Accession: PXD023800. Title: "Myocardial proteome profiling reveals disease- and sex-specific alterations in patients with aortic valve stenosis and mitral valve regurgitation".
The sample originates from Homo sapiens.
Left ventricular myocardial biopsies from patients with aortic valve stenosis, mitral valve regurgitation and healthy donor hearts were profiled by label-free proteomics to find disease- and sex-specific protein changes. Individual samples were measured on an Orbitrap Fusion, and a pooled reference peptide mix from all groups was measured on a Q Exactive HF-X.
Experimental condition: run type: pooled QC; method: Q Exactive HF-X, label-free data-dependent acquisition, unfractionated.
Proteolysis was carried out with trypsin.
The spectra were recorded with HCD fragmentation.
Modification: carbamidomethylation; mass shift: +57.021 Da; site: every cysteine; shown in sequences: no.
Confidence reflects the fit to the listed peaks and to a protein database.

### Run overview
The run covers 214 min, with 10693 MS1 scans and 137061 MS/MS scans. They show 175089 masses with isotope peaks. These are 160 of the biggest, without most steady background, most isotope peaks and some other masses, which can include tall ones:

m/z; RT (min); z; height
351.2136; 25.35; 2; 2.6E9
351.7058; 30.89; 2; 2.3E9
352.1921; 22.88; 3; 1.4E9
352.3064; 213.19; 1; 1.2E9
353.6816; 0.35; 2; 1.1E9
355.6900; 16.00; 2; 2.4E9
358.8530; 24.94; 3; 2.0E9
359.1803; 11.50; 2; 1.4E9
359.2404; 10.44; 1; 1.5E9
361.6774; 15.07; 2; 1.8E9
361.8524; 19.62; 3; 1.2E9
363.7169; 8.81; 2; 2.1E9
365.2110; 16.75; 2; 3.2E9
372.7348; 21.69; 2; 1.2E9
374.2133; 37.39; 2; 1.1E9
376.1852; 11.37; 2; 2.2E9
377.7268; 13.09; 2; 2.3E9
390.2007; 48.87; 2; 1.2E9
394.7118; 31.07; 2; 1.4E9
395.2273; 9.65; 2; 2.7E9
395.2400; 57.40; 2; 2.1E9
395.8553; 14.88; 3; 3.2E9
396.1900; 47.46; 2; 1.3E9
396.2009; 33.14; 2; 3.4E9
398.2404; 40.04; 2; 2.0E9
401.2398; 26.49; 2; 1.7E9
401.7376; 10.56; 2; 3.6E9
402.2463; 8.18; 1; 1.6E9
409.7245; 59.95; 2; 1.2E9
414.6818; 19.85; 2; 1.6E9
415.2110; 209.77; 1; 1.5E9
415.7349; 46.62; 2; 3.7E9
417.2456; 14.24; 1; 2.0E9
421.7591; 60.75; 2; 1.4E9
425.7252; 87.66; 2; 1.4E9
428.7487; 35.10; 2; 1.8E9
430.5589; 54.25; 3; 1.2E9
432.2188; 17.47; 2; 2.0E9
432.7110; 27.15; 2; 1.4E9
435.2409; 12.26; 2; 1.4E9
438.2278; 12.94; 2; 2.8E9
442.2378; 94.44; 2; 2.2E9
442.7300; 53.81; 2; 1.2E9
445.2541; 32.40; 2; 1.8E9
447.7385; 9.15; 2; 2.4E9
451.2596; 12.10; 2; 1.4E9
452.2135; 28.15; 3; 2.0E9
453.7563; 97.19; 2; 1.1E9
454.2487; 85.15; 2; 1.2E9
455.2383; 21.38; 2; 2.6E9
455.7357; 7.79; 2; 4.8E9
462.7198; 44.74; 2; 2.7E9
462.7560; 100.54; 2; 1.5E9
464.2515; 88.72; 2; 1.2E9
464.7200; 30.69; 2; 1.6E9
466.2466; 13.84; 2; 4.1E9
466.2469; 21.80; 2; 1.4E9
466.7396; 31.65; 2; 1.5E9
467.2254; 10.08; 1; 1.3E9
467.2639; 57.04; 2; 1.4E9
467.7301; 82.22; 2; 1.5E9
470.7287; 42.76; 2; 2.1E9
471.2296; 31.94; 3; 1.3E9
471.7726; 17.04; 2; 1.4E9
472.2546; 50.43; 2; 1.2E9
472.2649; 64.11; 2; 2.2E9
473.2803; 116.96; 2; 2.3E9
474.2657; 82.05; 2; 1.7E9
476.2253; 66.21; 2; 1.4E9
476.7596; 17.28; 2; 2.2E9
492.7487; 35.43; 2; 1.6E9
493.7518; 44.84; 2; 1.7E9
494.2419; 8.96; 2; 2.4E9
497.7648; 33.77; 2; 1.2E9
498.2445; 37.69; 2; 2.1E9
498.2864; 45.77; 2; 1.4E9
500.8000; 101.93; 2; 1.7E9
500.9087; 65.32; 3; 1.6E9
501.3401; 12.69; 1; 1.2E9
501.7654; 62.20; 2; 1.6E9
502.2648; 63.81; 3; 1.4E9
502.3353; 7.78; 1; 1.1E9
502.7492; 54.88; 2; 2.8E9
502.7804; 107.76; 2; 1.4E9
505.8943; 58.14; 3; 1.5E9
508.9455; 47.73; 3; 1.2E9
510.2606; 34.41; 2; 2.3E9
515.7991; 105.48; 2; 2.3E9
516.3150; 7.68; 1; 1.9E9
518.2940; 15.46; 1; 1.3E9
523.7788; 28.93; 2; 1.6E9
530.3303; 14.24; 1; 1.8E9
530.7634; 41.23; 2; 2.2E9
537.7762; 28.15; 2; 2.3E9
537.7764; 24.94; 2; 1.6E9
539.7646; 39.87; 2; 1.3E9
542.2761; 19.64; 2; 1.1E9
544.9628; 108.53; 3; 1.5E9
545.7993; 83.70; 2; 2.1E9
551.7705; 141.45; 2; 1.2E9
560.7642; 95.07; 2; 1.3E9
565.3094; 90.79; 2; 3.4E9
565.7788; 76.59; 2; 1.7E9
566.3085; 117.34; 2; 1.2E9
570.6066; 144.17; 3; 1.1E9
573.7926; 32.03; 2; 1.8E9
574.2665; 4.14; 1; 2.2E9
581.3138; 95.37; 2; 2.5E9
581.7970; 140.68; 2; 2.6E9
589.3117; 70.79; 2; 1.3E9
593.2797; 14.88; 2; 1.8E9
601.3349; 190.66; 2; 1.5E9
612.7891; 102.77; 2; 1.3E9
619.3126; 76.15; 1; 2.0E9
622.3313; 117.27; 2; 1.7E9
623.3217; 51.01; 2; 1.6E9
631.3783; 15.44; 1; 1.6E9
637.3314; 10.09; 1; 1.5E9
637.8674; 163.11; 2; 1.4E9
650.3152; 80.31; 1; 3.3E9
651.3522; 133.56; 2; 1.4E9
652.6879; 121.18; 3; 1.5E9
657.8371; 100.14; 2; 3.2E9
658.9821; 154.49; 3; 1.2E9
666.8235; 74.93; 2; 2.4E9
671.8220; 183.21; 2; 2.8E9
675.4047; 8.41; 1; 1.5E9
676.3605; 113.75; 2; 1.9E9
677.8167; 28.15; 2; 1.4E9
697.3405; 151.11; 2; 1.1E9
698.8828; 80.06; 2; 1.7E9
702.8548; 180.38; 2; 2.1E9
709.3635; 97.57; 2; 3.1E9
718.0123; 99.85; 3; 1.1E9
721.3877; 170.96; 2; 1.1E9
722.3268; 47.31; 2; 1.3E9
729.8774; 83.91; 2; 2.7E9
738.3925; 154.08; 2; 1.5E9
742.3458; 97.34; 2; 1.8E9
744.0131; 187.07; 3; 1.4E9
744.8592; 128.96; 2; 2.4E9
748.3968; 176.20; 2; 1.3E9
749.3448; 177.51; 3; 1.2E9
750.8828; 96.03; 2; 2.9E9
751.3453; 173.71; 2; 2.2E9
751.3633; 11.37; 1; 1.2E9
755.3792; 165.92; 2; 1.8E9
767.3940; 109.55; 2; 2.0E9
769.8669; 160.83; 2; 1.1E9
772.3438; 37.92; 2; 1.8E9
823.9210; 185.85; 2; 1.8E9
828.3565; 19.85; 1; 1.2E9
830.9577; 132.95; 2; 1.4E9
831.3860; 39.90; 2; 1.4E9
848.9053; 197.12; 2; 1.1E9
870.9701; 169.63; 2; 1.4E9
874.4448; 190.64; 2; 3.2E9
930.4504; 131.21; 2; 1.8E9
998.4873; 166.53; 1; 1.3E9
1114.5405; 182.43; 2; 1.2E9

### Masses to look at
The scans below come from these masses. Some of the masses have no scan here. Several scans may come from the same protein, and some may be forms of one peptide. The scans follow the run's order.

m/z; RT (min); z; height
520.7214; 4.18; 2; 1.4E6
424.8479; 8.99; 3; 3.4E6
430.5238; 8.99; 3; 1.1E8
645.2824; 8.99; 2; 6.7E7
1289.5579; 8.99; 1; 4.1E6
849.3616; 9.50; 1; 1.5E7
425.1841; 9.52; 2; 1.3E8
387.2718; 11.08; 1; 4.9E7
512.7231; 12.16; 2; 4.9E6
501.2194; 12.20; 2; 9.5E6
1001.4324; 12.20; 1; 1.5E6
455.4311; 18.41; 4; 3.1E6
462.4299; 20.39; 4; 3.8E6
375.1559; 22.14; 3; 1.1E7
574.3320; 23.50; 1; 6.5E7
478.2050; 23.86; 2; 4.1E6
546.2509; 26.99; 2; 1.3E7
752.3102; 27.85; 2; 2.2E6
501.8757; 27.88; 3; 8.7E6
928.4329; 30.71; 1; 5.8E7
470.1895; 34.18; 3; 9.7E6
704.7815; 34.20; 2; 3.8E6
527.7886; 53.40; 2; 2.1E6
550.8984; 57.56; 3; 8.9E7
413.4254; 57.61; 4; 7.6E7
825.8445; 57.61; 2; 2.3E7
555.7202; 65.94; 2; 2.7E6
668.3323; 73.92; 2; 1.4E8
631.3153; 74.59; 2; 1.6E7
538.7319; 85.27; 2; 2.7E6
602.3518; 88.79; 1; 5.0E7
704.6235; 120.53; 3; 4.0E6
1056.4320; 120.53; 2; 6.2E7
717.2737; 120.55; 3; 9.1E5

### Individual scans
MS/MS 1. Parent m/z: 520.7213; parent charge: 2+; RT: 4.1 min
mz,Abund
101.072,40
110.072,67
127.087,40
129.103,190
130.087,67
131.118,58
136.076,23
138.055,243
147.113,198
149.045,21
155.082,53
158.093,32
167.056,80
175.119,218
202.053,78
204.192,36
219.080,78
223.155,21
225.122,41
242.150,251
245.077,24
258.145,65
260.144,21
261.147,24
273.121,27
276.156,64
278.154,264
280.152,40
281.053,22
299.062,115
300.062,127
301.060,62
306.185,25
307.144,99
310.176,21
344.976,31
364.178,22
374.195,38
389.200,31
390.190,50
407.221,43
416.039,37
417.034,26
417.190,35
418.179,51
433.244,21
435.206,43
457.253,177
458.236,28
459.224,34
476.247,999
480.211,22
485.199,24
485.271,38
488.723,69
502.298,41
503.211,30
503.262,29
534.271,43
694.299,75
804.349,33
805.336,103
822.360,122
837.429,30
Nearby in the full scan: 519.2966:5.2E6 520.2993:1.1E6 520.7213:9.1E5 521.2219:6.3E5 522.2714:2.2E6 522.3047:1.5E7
Interpretation: AM[Oxidation]QCVQCK 0.99
From: Four and a half LIM domains protein 2 (FHL2, Q14192)
Peak annotations: 147.11 (y1), 129.10 (y1-H2O), 822.36 (y6), 805.34 (y6-NH3), 307.14 (y2), 219.08 (b2), 694.30 (y5), 488.72 (precursor-CH4SO++), 130.09 (y1-NH3), 155.08 (b2-CH4SO), 418.18 (y3-NH3), 435.21 (y3), 534.27 (y4), 101.07 (immonium Q), 417.19 (y3-H2O), 485.20 (y7++)

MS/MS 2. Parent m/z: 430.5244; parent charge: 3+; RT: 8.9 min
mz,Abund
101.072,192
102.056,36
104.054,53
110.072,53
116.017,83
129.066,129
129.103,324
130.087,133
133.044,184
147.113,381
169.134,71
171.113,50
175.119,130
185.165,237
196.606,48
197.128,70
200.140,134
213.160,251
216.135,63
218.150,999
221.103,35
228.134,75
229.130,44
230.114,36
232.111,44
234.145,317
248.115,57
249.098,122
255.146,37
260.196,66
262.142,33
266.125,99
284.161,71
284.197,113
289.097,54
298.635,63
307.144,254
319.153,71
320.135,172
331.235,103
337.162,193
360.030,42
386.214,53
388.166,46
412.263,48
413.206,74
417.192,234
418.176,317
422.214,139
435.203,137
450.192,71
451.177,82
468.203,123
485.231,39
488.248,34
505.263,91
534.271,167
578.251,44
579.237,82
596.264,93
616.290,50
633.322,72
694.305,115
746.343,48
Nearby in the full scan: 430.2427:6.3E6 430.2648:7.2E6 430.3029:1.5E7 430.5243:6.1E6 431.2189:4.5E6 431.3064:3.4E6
Relative to scan 1, this peptide measures about 249.12 Da heavier. The peaks in common include that scan's y1, y2, y3, y4 and y5. Shifted by that mass: that scan's b2 to 468.20 (b4 here).
Interpretation: QHAMQCVQCK 0.99
From: Four and a half LIM domains protein 2 (FHL2, Q14192)
Peak annotations: 147.11 (y1), 129.10 (y1-H2O), 418.18 (y3-NH3), 307.14 (y2), 417.19 (y3-H2O), 337.16 (b3), 101.07 (a1), 133.04 (immonium C(cam)), 320.14 (b3-NH3), 534.27 (y4), 435.20 (y3), 130.09 (y1-NH3), 468.20 (b4), 249.10 (b2-NH3), 694.31 (y5), 266.13 (b2), 596.26 (b5), 451.18 (b4-NH3), 579.24 (b5-NH3), 319.15 (b3-H2O), 450.19 (b4-H2O), 298.64 (b5++), 248.12 (b2-H2O), 104.05 (immonium M), 110.07 (immonium H), 388.17 (internal QCV), 578.25 (b5-H2O)

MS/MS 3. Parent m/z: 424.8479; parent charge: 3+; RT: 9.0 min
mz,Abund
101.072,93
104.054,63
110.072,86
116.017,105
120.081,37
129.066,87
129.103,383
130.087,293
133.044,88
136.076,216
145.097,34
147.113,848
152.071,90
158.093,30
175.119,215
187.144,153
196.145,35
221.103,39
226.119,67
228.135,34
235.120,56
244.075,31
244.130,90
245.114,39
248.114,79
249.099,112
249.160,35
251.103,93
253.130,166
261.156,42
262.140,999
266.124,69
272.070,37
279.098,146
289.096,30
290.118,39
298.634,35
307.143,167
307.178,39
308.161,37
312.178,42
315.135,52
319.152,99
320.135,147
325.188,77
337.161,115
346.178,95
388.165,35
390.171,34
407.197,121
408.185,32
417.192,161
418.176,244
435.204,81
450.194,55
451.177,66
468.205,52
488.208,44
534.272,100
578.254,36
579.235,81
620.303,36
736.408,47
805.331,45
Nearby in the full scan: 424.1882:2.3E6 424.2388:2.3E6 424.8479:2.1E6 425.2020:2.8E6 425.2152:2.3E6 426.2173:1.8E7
Against scan 2, the neutral mass is about 17.03 Da lighter. Recurring here: scan 2's y1, y2, y3 and y4. Shifted by that mass, divided by the ion's charge: scan 2's b2 to 249.10, b3 to 320.14, b4 to 451.18, b5 to 579.24, b5++ to 290.12.
Interpretation: [Gln->pyro-Glu]-QHAMQCVQCK 0.99
From: Four and a half LIM domains protein 2 (FHL2, Q14192)
Peak annotations: 147.11 (y1), 129.10 (y1-H2O), 130.09 (y1-NH3), 418.18 (y3-NH3), 307.14 (y2), 417.19 (y3-H2O), 320.14 (b3), 249.10 (b2), 534.27 (y4), 101.07 (immonium Q), 133.04 (immonium C(cam)), 110.07 (immonium H), 579.24 (b5), 435.20 (y3), 451.18 (b4), 104.05 (immonium M), 468.21 (internal HAMQ), 805.33 (y6-NH3), 221.10 (a2), 290.12 (b5++), 388.17 (internal QCV)

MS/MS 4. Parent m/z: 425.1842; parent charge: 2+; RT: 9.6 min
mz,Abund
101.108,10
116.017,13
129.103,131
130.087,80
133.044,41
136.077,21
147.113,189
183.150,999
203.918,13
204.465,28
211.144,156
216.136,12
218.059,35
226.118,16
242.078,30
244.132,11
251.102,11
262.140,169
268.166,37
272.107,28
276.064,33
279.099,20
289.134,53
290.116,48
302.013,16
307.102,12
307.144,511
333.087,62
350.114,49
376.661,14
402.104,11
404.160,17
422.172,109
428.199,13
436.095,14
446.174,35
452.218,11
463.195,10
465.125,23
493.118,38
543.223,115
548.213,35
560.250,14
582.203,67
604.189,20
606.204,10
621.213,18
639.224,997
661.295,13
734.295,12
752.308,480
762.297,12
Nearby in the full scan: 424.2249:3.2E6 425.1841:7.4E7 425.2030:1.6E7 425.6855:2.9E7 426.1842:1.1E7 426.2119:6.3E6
Interpretation: PIGCDCK 0.99
From: Four and a half LIM domains protein 2 (FHL2, Q14192)
Peak annotations: 183.15 (a2), 639.22 (y5), 307.14 (y2), 752.31 (y6), 147.11 (y1), 211.14 (b2), 129.10 (y1-H2O), 543.22 (b5), 422.17 (y3), 130.09 (y1-NH3), 582.20 (y4), 333.09 (internal GCD), 289.13 (y2-H2O), 290.12 (y2-NH3), 133.04 (immonium C(cam)), 493.12 (internal GCDC), 268.17 (b3), 218.06 (internal GC), 446.17 (internal IGCD), 276.06 (internal CD), 621.21 (y5-H2O), 404.16 (y3-H2O), 376.66 (y6++), 436.10 (internal CDC), 428.20 (b4), 734.30 (y6-H2O), 101.11 (immonium K)

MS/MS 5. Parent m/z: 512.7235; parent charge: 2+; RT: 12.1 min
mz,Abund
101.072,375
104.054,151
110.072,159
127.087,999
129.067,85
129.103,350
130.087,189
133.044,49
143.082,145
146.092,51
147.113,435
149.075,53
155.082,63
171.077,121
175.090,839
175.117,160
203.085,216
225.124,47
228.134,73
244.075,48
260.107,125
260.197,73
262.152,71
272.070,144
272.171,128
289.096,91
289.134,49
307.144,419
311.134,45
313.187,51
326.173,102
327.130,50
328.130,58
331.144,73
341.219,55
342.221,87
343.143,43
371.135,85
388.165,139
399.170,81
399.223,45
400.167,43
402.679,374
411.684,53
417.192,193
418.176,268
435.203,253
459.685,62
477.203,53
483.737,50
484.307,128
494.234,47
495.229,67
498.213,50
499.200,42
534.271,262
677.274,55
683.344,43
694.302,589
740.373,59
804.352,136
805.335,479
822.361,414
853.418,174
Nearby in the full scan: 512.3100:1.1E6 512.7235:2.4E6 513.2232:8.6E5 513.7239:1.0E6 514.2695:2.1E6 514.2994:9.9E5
Compared with scan 1, this peptide measures about 16.00 Da lighter. Recurring here: that scan's y1, y2, y3, y4, y5 and y6. Moved by the same mass, divided by the ion's charge: that scan's b2 to 203.09, y7++ to 477.20.
Interpretation: AMQCVQCK 0.99
From: Four and a half LIM domains protein 2 (FHL2, Q14192)
Peak annotations: 175.09 (a2), 694.30 (y5), 805.34 (y6-NH3), 147.11 (y1), 307.14 (y2), 822.36 (y6), 101.07 (immonium Q), 129.10 (y1-H2O), 418.18 (y3-NH3), 534.27 (y4), 435.20 (y3), 203.09 (b2), 417.19 (y3-H2O), 130.09 (y1-NH3), 104.05 (immonium M), 388.17 (internal QCV), 260.11 (internal MQ), 289.10 (internal QC), 228.13 (internal VQ), 331.14 (b3), 677.27 (y5-NH3), 477.20 (y7++), 411.68 (y6++), 289.13 (y2-H2O), 133.04 (immonium C(cam))

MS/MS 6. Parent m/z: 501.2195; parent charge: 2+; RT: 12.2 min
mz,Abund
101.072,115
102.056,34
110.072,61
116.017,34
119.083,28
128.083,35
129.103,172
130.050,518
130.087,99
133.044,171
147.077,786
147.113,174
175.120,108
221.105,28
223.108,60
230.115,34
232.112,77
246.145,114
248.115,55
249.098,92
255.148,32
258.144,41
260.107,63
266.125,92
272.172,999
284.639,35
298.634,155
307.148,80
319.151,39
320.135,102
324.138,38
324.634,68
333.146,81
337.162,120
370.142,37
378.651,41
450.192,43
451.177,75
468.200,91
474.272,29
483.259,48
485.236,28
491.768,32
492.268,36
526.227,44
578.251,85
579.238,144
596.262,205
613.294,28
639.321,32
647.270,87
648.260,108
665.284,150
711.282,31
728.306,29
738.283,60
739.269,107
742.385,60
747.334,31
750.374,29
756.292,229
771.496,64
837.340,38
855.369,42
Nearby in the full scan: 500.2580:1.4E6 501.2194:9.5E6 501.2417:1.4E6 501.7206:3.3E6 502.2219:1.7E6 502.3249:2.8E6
Against scan 2, this peptide measures about 288.13 Da lighter. Shared peaks include scan 2's b2, b3, b4, b5 and b5++. Moved by the same mass: that scan's y3 to 147.08 (y1 here), y4 to 246.15 (y2 here).
Interpretation: QHAMQCVQ 0.99
From: Four and a half LIM domains protein 2 (FHL2, Q14192)
Peak annotations: 147.08 (y1), 130.05 (y1-NH3), 756.29 (b6), 596.26 (b5), 133.04 (immonium C(cam)), 298.63 (b5++), 579.24 (b5-NH3), 337.16 (b3), 101.07 (a1), 246.15 (y2), 739.27 (b6-NH3), 320.14 (b3-NH3), 266.13 (b2), 249.10 (b2-NH3), 468.20 (b4), 578.25 (b5-H2O), 232.11 (internal MQ-CO), 451.18 (b4-NH3), 260.11 (internal MQ), 110.07 (immonium H), 738.28 (b6-H2O), 248.12 (b2-H2O), 450.19 (b4-H2O), 855.37 (b7), 378.65 (b6++), 319.15 (b3-H2O)

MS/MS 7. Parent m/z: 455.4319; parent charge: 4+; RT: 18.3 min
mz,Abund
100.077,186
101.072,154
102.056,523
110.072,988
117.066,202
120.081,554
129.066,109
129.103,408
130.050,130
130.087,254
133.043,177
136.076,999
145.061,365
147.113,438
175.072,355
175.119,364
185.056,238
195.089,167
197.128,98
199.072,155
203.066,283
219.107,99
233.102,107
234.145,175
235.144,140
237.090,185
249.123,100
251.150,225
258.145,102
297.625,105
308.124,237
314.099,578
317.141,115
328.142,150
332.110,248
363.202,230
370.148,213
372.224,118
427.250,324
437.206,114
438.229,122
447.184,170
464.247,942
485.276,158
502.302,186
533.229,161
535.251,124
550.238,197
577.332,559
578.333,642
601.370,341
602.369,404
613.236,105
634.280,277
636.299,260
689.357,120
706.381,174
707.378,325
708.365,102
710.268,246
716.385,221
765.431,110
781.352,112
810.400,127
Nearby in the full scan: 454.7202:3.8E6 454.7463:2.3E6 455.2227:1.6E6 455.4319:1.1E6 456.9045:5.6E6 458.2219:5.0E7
Interpretation: HW[Trp->Kynurenin]HEACFHCSQCR 0.60
From: Four and a half LIM domains protein 2 (FHL2, Q14192), if the peptide is right
Peak annotations: 110.07 (immonium H), 120.08 (immonium F), 102.06 (immonium E), 175.12 (y1), 710.27 (y5), 550.24 (y4), 133.04 (immonium C(cam)), 447.18 (b3-H2O), 101.07 (immonium Q), 328.14 (b2), 317.14 (y2-H2O), 437.21 (a3), 233.10 (b3++), 297.63 (b4++), 613.24 (y9++)

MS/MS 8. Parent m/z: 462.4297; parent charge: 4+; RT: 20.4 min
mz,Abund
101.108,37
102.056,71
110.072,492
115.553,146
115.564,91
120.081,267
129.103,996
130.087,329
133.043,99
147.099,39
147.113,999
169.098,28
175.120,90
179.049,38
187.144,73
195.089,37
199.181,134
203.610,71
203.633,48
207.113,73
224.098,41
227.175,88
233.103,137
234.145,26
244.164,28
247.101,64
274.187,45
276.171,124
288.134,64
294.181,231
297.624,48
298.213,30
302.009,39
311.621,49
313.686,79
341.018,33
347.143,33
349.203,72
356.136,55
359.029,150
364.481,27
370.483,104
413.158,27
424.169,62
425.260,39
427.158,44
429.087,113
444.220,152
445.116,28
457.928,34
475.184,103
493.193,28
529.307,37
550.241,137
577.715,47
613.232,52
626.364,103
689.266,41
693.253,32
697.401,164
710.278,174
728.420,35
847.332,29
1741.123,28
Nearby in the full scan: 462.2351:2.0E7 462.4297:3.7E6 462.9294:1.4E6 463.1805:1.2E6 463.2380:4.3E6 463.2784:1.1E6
Interpretation: HW[Dioxidation]HEACFHCSQCR 0.90
From: Four and a half LIM domains protein 2 (FHL2, Q14192)
Peak annotations: 110.07 (immonium H), 120.08 (immonium F), 710.28 (y5), 550.24 (y4), 475.18 (b3-H2O), 133.04 (immonium C(cam)), 175.12 (y1), 102.06 (immonium E), 247.10 (b3++), 424.17 (y6++), 356.14 (b2), 613.23 (y9++), 311.62 (b4++), 577.72 (y8++), 427.16 (b6++), 457.93 (precursor-H2O++++), 347.14 (b5++), 693.25 (y5-NH3), 847.33 (y6), 493.19 (b3)

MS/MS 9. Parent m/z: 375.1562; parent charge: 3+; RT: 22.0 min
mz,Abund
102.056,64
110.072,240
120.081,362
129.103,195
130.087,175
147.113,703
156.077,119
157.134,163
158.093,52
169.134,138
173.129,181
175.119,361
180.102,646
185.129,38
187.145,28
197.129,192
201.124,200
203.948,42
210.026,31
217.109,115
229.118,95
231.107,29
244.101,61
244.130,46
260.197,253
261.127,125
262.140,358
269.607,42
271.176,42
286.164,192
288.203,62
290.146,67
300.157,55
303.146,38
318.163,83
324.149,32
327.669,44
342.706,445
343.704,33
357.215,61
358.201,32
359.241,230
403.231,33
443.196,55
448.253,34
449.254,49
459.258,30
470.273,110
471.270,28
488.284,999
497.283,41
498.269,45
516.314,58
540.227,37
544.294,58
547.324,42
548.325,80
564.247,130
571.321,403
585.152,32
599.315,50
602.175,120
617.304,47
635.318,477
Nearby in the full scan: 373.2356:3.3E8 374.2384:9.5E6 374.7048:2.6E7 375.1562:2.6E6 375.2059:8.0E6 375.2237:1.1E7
Interpretation: no reliable match

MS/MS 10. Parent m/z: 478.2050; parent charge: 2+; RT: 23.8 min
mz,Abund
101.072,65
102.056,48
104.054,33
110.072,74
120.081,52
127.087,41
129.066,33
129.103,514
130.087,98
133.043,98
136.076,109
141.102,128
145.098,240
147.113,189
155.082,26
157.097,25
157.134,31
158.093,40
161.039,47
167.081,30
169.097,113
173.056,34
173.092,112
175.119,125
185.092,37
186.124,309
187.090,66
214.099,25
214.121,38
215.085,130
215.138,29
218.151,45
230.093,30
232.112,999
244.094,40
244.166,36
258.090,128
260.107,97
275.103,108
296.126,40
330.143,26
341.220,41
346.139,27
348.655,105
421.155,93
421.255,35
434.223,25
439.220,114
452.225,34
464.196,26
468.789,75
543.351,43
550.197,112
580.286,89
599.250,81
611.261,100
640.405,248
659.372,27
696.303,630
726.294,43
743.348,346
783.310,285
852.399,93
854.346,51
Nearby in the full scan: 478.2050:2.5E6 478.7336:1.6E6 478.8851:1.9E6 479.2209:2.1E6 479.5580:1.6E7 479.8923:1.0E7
Interpretation: CVPCYEK 0.90
From: Four and a half LIM domains protein 2 (FHL2, Q14192)
Peak annotations: 232.11 (a2), 696.30 (y5), 129.10 (y1-H2O), 147.11 (y1), 439.22 (y3), 550.20 (internal PCYE), 136.08 (immonium Y), 348.66 (y5++), 130.09 (y1-NH3), 133.04 (a1), 260.11 (b2), 421.16 (internal PCY), 599.25 (y4), 102.06 (immonium E)

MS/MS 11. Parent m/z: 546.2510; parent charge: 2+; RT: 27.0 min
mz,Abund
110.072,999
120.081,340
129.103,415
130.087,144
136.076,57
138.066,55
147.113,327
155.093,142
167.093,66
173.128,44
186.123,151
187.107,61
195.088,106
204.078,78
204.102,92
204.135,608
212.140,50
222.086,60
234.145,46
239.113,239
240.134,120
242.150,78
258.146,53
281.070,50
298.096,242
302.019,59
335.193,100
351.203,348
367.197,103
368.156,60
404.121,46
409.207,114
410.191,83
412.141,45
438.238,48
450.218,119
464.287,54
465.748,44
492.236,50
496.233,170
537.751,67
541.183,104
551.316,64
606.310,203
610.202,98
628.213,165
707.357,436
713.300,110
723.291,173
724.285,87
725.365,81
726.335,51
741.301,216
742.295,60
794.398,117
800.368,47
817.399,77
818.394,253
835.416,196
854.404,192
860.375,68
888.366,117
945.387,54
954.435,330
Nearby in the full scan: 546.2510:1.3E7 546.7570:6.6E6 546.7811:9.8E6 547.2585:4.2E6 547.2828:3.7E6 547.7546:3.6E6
Interpretation: HCNESLFGK 0.99
From: Four and a half LIM domains protein 2 (FHL2, Q14192)
Peak annotations: 110.07 (immonium H), 204.14 (y2), 129.10 (y1-H2O), 351.20 (y3), 120.08 (immonium F), 954.44 (y8), 147.11 (y1), 298.10 (b2), 741.30 (b6), 723.29 (b6-H2O), 628.21 (b5), 186.12 (y2-H2O), 130.09 (y1-NH3), 794.40 (y7), 888.37 (b7), 713.30 (a6), 541.18 (b4), 610.20 (b5-H2O), 860.38 (a7), 551.32 (y5), 187.11 (y2-NH3), 945.39 (b8), 464.29 (y4), 404.12 (internal CNE), 412.14 (b3)

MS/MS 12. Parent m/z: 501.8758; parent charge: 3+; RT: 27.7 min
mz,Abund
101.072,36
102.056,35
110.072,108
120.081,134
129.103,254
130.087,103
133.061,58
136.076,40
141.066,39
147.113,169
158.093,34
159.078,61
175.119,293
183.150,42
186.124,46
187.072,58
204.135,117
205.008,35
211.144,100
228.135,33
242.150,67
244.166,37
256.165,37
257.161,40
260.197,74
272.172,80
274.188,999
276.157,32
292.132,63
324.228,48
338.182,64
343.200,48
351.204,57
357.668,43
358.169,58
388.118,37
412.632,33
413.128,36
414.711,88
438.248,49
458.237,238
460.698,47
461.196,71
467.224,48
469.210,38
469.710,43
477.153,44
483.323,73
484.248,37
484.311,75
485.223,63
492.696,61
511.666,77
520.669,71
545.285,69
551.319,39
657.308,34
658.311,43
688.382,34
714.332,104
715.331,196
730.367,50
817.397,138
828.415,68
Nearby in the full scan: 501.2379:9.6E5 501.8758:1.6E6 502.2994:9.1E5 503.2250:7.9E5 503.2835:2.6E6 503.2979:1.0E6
Against scan 11, the neutral mass is about 412.12 Da heavier. Recurring here: that scan's y1, y2, y3 and y5.
Interpretation: DCHHCNESLFGK 0.99
From: Four and a half LIM domains protein 2 (FHL2, Q14192)
Peak annotations: 129.10 (y1-H2O), 147.11 (y1), 120.08 (immonium F), 204.14 (y2), 110.07 (immonium H), 130.09 (y1-NH3), 511.67 (b8-H2O++), 520.67 (b8++), 351.20 (y3), 186.12 (y2-H2O), 477.15 (b7++), 469.71 (y8-NH3++ 13C), 551.32 (y5), 469.21 (y8-NH3++), 413.13 (b3), 102.06 (immonium E), 412.63 (b6++)

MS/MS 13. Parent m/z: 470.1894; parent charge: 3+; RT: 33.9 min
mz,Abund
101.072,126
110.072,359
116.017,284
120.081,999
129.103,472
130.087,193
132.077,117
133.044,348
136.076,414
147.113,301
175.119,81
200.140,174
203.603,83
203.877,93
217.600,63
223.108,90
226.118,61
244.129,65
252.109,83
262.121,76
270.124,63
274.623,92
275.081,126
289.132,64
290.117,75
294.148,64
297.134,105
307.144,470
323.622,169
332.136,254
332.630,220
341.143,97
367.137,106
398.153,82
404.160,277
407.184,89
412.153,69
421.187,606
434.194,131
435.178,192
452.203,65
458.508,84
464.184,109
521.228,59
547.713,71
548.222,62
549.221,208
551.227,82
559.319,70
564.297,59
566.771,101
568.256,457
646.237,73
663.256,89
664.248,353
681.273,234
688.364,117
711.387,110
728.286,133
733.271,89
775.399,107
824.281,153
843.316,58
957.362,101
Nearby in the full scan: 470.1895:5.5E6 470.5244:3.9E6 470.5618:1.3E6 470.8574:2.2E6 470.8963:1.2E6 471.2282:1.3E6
Interpretation: QWHNDCFNCK 0.99
From: Four and a half LIM domains protein 2 (FHL2, Q14192)
Peak annotations: 120.08 (immonium F), 421.19 (y3), 129.10 (y1-H2O), 307.14 (y2), 568.26 (y4), 110.07 (immonium H), 664.25 (b5-NH3), 133.04 (immonium C(cam)), 147.11 (y1), 404.16 (y3-NH3), 332.14 (b5-H2O++), 681.27 (b5), 332.63 (b5-NH3++), 549.22 (b4-NH3), 130.09 (y1-NH3), 435.18 (b3-NH3), 824.28 (b6-NH3), 728.29 (y5), 434.19 (b3-H2O), 101.07 (a1), 275.08 (internal NC), 464.18 (precursor-H2O+++), 367.14 (internal HND), 297.13 (b2-H2O), 957.36 (y7), 341.14 (b5++), 274.62 (b4-H2O++), 663.26 (b5-H2O), 252.11 (internal HN), 551.23 (y4-NH3), 262.12 (internal FN), 290.12 (y2-NH3), 547.71 (y8++), 412.15 (b6-H2O++), 452.20 (b3), 289.13 (y2-H2O), 217.60 (b3-H2O++), 843.32 (y6)

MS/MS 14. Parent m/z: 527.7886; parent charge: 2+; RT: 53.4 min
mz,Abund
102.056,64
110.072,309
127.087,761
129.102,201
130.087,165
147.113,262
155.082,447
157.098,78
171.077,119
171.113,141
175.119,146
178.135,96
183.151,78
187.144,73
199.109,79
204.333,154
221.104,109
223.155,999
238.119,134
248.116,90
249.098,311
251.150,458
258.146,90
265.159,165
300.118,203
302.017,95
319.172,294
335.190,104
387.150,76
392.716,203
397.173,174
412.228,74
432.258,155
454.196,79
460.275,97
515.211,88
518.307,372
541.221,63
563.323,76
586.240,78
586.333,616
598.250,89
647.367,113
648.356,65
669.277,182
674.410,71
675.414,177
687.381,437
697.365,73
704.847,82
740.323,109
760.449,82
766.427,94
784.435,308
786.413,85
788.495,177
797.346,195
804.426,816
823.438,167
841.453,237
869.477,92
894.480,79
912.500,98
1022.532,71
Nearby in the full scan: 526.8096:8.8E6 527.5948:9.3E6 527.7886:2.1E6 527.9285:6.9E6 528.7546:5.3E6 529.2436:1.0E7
Interpretation: HIVNMAIEK 0.65
From: Dynein axonemal heavy chain 14 (DNAH14, Q0VDD8), if the peptide is right
Peak annotations: 223.16 (a2), 804.43 (y7), 251.15 (b2), 110.07 (immonium H), 147.11 (y1), 129.10 (y1-H2O), 130.09 (y1-NH3), 460.28 (y4), 258.15 (y2-H2O), 786.41 (y7-H2O), 102.06 (immonium E)

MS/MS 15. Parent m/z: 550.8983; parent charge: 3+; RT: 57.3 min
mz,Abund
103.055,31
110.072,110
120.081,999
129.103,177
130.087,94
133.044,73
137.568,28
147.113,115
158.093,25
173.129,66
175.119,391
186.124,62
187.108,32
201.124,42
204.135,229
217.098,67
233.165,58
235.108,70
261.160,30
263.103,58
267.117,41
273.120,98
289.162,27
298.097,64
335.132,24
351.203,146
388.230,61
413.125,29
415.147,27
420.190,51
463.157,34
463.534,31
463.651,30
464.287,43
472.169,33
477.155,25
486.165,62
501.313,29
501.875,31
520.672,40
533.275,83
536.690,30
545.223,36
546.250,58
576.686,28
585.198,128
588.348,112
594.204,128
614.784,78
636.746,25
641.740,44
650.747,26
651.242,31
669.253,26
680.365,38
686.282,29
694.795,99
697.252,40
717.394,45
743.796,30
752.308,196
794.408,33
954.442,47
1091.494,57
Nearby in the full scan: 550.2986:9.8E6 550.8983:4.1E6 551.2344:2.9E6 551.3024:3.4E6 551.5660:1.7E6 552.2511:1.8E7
Against scan 12, the neutral mass is about 147.07 Da heavier. The peaks in common include scan 12's y1, y2 and y3. Moved by the same mass, divided by the ion's charge: scan 12's b6++ to 486.17 (b7++ here), b8++ to 594.20 (b9++ here).
Interpretation: FDCHHCNESLFGK 0.99
From: Four and a half LIM domains protein 2 (FHL2, Q14192)
Peak annotations: 120.08 (immonium F), 204.14 (y2), 752.31 (y12++), 129.10 (y1-H2O), 351.20 (y3), 585.20 (b9-H2O++), 594.20 (b9++), 147.11 (y1), 110.07 (immonium H), 694.80 (y11++), 130.09 (y1-NH3), 614.78 (y10++), 133.04 (immonium C(cam)), 235.11 (a2), 173.13 (internal SL-CO), 298.10 (internal CH), 486.17 (b7++), 186.12 (y2-H2O), 233.17 (internal LF-CO), 263.10 (b2), 546.25 (y9++), 1091.49 (y9), 954.44 (y8), 641.74 (b10-H2O++), 464.29 (y4), 201.12 (internal SL), 697.25 (b5), 680.37 (y6), 545.22 (precursor-NH3+++), 794.41 (y7), 187.11 (y2-NH3), 501.88 (y12+++), 463.53 (y11+++), 261.16 (internal LF), 413.13 (internal DCH), 686.28 (y11-NH3++), 650.75 (b10++), 669.25 (a5)

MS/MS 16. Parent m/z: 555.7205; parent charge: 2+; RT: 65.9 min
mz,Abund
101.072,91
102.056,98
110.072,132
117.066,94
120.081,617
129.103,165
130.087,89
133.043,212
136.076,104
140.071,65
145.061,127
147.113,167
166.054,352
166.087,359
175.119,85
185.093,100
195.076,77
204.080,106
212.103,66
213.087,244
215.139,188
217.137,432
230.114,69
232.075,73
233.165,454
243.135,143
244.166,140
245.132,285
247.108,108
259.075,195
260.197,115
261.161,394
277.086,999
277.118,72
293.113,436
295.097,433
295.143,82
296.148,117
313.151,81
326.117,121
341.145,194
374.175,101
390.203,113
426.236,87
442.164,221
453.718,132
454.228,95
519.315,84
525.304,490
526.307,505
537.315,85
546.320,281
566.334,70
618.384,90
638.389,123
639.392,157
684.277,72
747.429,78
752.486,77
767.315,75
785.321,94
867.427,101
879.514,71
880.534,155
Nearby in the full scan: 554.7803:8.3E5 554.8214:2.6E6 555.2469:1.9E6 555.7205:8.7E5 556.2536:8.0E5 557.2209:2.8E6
Interpretation: GSSWHETCF 0.65
From: Four and a half LIM domains protein 2 (FHL2, Q14192), if the peptide is right
Peak annotations: 120.08 (immonium F), 166.09 (y1), 133.04 (immonium C(cam)), 110.07 (immonium H), 145.06 (b2), 326.12 (y2), 102.06 (immonium E), 117.07 (a2), 785.32 (b7), 767.32 (b7-H2O), 684.28 (b6)

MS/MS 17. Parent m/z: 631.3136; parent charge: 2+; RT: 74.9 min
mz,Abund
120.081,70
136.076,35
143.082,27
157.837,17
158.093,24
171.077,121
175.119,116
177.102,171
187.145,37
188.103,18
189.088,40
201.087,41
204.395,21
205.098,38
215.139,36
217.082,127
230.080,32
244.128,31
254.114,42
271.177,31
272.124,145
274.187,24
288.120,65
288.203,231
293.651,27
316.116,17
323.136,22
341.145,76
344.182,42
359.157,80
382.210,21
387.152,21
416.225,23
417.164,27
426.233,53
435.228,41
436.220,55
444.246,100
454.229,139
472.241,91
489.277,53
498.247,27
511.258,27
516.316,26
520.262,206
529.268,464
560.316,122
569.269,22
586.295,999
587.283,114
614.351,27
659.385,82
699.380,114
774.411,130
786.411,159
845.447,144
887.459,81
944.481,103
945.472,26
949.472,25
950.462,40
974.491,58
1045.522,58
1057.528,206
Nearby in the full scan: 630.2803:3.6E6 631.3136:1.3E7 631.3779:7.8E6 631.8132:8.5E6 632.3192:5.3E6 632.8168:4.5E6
Interpretation: TDAERTIQDGR 0.50
From: Dachshund homolog 1 (DACH1, Q9UI36), if the peptide is right
Peak annotations: 845.45 (y7), 217.08 (b2), 175.12 (y1), 288.12 (b3), 974.49 (y8), 1045.52 (y9), 189.09 (a2), 417.16 (b4), 158.09 (y1-NH3)

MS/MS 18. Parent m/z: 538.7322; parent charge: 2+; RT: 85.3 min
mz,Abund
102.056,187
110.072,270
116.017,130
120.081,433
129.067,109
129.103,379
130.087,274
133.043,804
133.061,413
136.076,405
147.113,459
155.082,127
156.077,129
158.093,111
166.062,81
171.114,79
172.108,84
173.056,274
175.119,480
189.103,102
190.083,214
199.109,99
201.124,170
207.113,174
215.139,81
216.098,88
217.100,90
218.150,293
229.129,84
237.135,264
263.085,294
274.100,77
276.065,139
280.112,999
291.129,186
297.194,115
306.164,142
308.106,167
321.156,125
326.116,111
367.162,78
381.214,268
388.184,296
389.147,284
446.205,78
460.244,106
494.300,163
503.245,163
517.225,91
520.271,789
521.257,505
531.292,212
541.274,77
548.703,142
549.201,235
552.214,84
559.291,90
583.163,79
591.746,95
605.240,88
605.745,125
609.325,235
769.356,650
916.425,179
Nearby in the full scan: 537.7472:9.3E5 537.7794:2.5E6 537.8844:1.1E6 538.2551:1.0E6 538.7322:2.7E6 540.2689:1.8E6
Interpretation: CFCDLYAK 0.99
From: Four and a half LIM domains protein 2 (FHL2, Q14192)
Peak annotations: 280.11 (a2), 133.04 (a1), 769.36 (y6), 147.11 (y1), 120.08 (immonium F), 136.08 (immonium Y), 129.10 (y1-H2O), 218.15 (y2), 389.15 (internal CDL), 130.09 (y1-NH3), 381.21 (y3), 609.33 (y5), 916.43 (y7), 201.12 (y2-NH3), 308.11 (b2), 494.30 (y4), 552.21 (internal CDLY), 583.16 (b4)

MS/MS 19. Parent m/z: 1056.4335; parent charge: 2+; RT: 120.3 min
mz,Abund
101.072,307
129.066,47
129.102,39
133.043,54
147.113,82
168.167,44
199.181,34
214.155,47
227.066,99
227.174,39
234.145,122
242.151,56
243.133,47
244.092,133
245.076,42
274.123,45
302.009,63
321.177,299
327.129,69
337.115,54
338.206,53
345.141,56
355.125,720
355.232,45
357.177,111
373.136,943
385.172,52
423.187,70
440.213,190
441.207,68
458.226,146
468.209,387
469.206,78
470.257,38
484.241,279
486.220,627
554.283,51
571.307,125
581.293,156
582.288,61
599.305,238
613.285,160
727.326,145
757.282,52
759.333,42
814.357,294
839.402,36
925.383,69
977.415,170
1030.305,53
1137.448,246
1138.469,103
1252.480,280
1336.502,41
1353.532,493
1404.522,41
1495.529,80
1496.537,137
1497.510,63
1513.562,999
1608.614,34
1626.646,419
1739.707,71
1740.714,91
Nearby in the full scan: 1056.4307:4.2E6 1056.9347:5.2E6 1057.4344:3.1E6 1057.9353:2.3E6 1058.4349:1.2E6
Interpretation: EDQLLCTDCYSNEYSSK 0.99
From: Four and a half LIM domains protein 2 (FHL2, Q14192)
Peak annotations: 1513.56 (y12), 373.14 (b3), 355.13 (b3-H2O), 486.22 (b4), 1353.53 (y11), 1626.65 (y13), 468.21 (b4-H2O), 101.07 (immonium Q), 321.18 (y3), 814.36 (y7), 1252.48 (y10), 484.24 (y4), 1137.45 (y9), 599.31 (b5), 977.42 (y8), 613.29 (y5), 581.29 (b5-H2O), 458.23 (a4), 727.33 (y6), 1496.54 (y12-NH3), 244.09 (internal DQ), 571.31 (a5), 234.15 (y2), 357.18 (internal DQL), 227.07 (b2-H2O), 147.11 (y1), 925.38 (y15-H2O++), 242.15 (internal QL), 345.14 (a3), 133.04 (immonium C(cam)), 757.28 (y12++), 214.16 (internal QL-CO), 355.23 (internal QLL), 274.12 (internal LC), 759.33 (b6), 245.08 (b2), 1336.50 (y11-NH3), 227.17 (internal LL), 129.10 (y1-H2O), 199.18 (internal LL-CO)

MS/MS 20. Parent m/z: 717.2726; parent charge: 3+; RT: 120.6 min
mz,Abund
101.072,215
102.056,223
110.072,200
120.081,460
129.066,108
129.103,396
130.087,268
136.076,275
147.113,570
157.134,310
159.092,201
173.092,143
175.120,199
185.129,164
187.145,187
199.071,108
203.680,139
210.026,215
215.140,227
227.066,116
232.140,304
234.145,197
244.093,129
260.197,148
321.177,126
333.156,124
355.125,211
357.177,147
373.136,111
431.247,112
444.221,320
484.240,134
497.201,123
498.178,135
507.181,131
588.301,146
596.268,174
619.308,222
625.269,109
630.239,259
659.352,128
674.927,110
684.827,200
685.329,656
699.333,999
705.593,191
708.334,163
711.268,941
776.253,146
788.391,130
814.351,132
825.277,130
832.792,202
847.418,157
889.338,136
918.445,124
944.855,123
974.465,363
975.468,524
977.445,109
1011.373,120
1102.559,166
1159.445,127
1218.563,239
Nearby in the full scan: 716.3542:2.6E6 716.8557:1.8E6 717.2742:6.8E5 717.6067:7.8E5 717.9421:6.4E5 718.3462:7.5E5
Compared with scan 19, the neutral mass is about 37.94 Da heavier. The peaks in common include scan 19's b3, y1, y2, y3, y4 and y7. Moved by the same mass, divided by the ion's charge: that scan's y12++ to 776.25.
Interpretation: EDQLLCTDCYSNEYSSK and a calcium ion in place of two protons (+37.947 Da), position not fixed by the fragments 0.90
From: Four and a half LIM domains protein 2 (FHL2, Q14192)
Peak annotations: 711.27 (precursor-H2O+++), 147.11 (y1), 129.10 (y1-H2O), 136.08 (immonium Y), 130.09 (y1-NH3), 102.06 (a1), 101.07 (immonium Q), 355.13 (b3-H2O), 832.79 (y13++), 234.15 (y2), 357.18 (internal DQL), 776.25 (y12++), 889.34 (y14++), 484.24 (y4), 814.35 (y7), 321.18 (y3), 944.86 (y15-NH3++), 227.07 (b2-H2O), 373.14 (b3)

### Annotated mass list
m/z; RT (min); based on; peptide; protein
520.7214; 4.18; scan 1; AM[Oxidation]QCVQCK; FHL2
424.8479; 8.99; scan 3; [Gln->pyro-Glu]-QHAMQCVQCK; FHL2
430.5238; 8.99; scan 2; QHAMQCVQCK; FHL2
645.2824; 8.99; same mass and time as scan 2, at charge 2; QHAMQCVQCK; FHL2
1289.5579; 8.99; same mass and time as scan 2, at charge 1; QHAMQCVQCK; FHL2
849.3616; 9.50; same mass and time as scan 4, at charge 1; PIGCDCK; FHL2
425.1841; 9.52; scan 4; PIGCDCK; FHL2
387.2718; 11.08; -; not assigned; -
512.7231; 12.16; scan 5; AMQCVQCK; FHL2
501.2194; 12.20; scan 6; QHAMQCVQ; FHL2
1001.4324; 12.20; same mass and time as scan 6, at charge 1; QHAMQCVQ; FHL2
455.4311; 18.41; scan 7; HW[Trp->Kynurenin]HEACFHCSQCR (uncertain); FHL2, if the peptide is right
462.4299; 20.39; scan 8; HW[Dioxidation]HEACFHCSQCR; FHL2
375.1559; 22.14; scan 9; not assigned; -
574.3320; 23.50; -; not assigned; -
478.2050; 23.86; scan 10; CVPCYEK; FHL2
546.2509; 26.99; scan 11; HCNESLFGK; FHL2
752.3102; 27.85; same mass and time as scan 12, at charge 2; DCHHCNESLFGK; FHL2
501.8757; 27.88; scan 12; DCHHCNESLFGK; FHL2
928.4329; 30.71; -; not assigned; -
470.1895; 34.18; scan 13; QWHNDCFNCK; FHL2
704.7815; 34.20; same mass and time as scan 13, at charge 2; QWHNDCFNCK; FHL2
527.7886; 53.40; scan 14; HIVNMAIEK (uncertain); DNAH14, if the peptide is right
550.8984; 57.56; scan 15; FDCHHCNESLFGK; FHL2
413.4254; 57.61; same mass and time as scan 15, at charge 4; FDCHHCNESLFGK; FHL2
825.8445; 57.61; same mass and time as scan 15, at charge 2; FDCHHCNESLFGK; FHL2
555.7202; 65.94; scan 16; GSSWHETCF (uncertain); FHL2, if the peptide is right
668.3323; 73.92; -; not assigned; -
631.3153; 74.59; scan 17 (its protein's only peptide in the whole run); TDAERTIQDGR (only a guess); DACH1, if the peptide is right (rests on one peptide)
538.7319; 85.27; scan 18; CFCDLYAK; FHL2
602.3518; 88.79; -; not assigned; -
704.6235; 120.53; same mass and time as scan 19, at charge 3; EDQLLCTDCYSNEYSSK; FHL2
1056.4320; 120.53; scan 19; EDQLLCTDCYSNEYSSK; FHL2
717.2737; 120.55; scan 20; EDQLLCTDCYSNEYSSK, carrying a calcium ion in place of two protons (+37.947 Da) at an undetermined site; FHL2

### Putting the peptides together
- Scans 1, 2, 3, 4, 5, 6, 8, 10, 11, 12, 13, 15, 18, 19 and 20: 12 peptides of Four and a half LIM domains protein 2 (FHL2, Q14192). These scans cover residues 5-17, 46-52, 60-72, 84-100, 150-166, 212-219 and 243-252 of its 279 residues. Scans 7 and 16 may belong here too.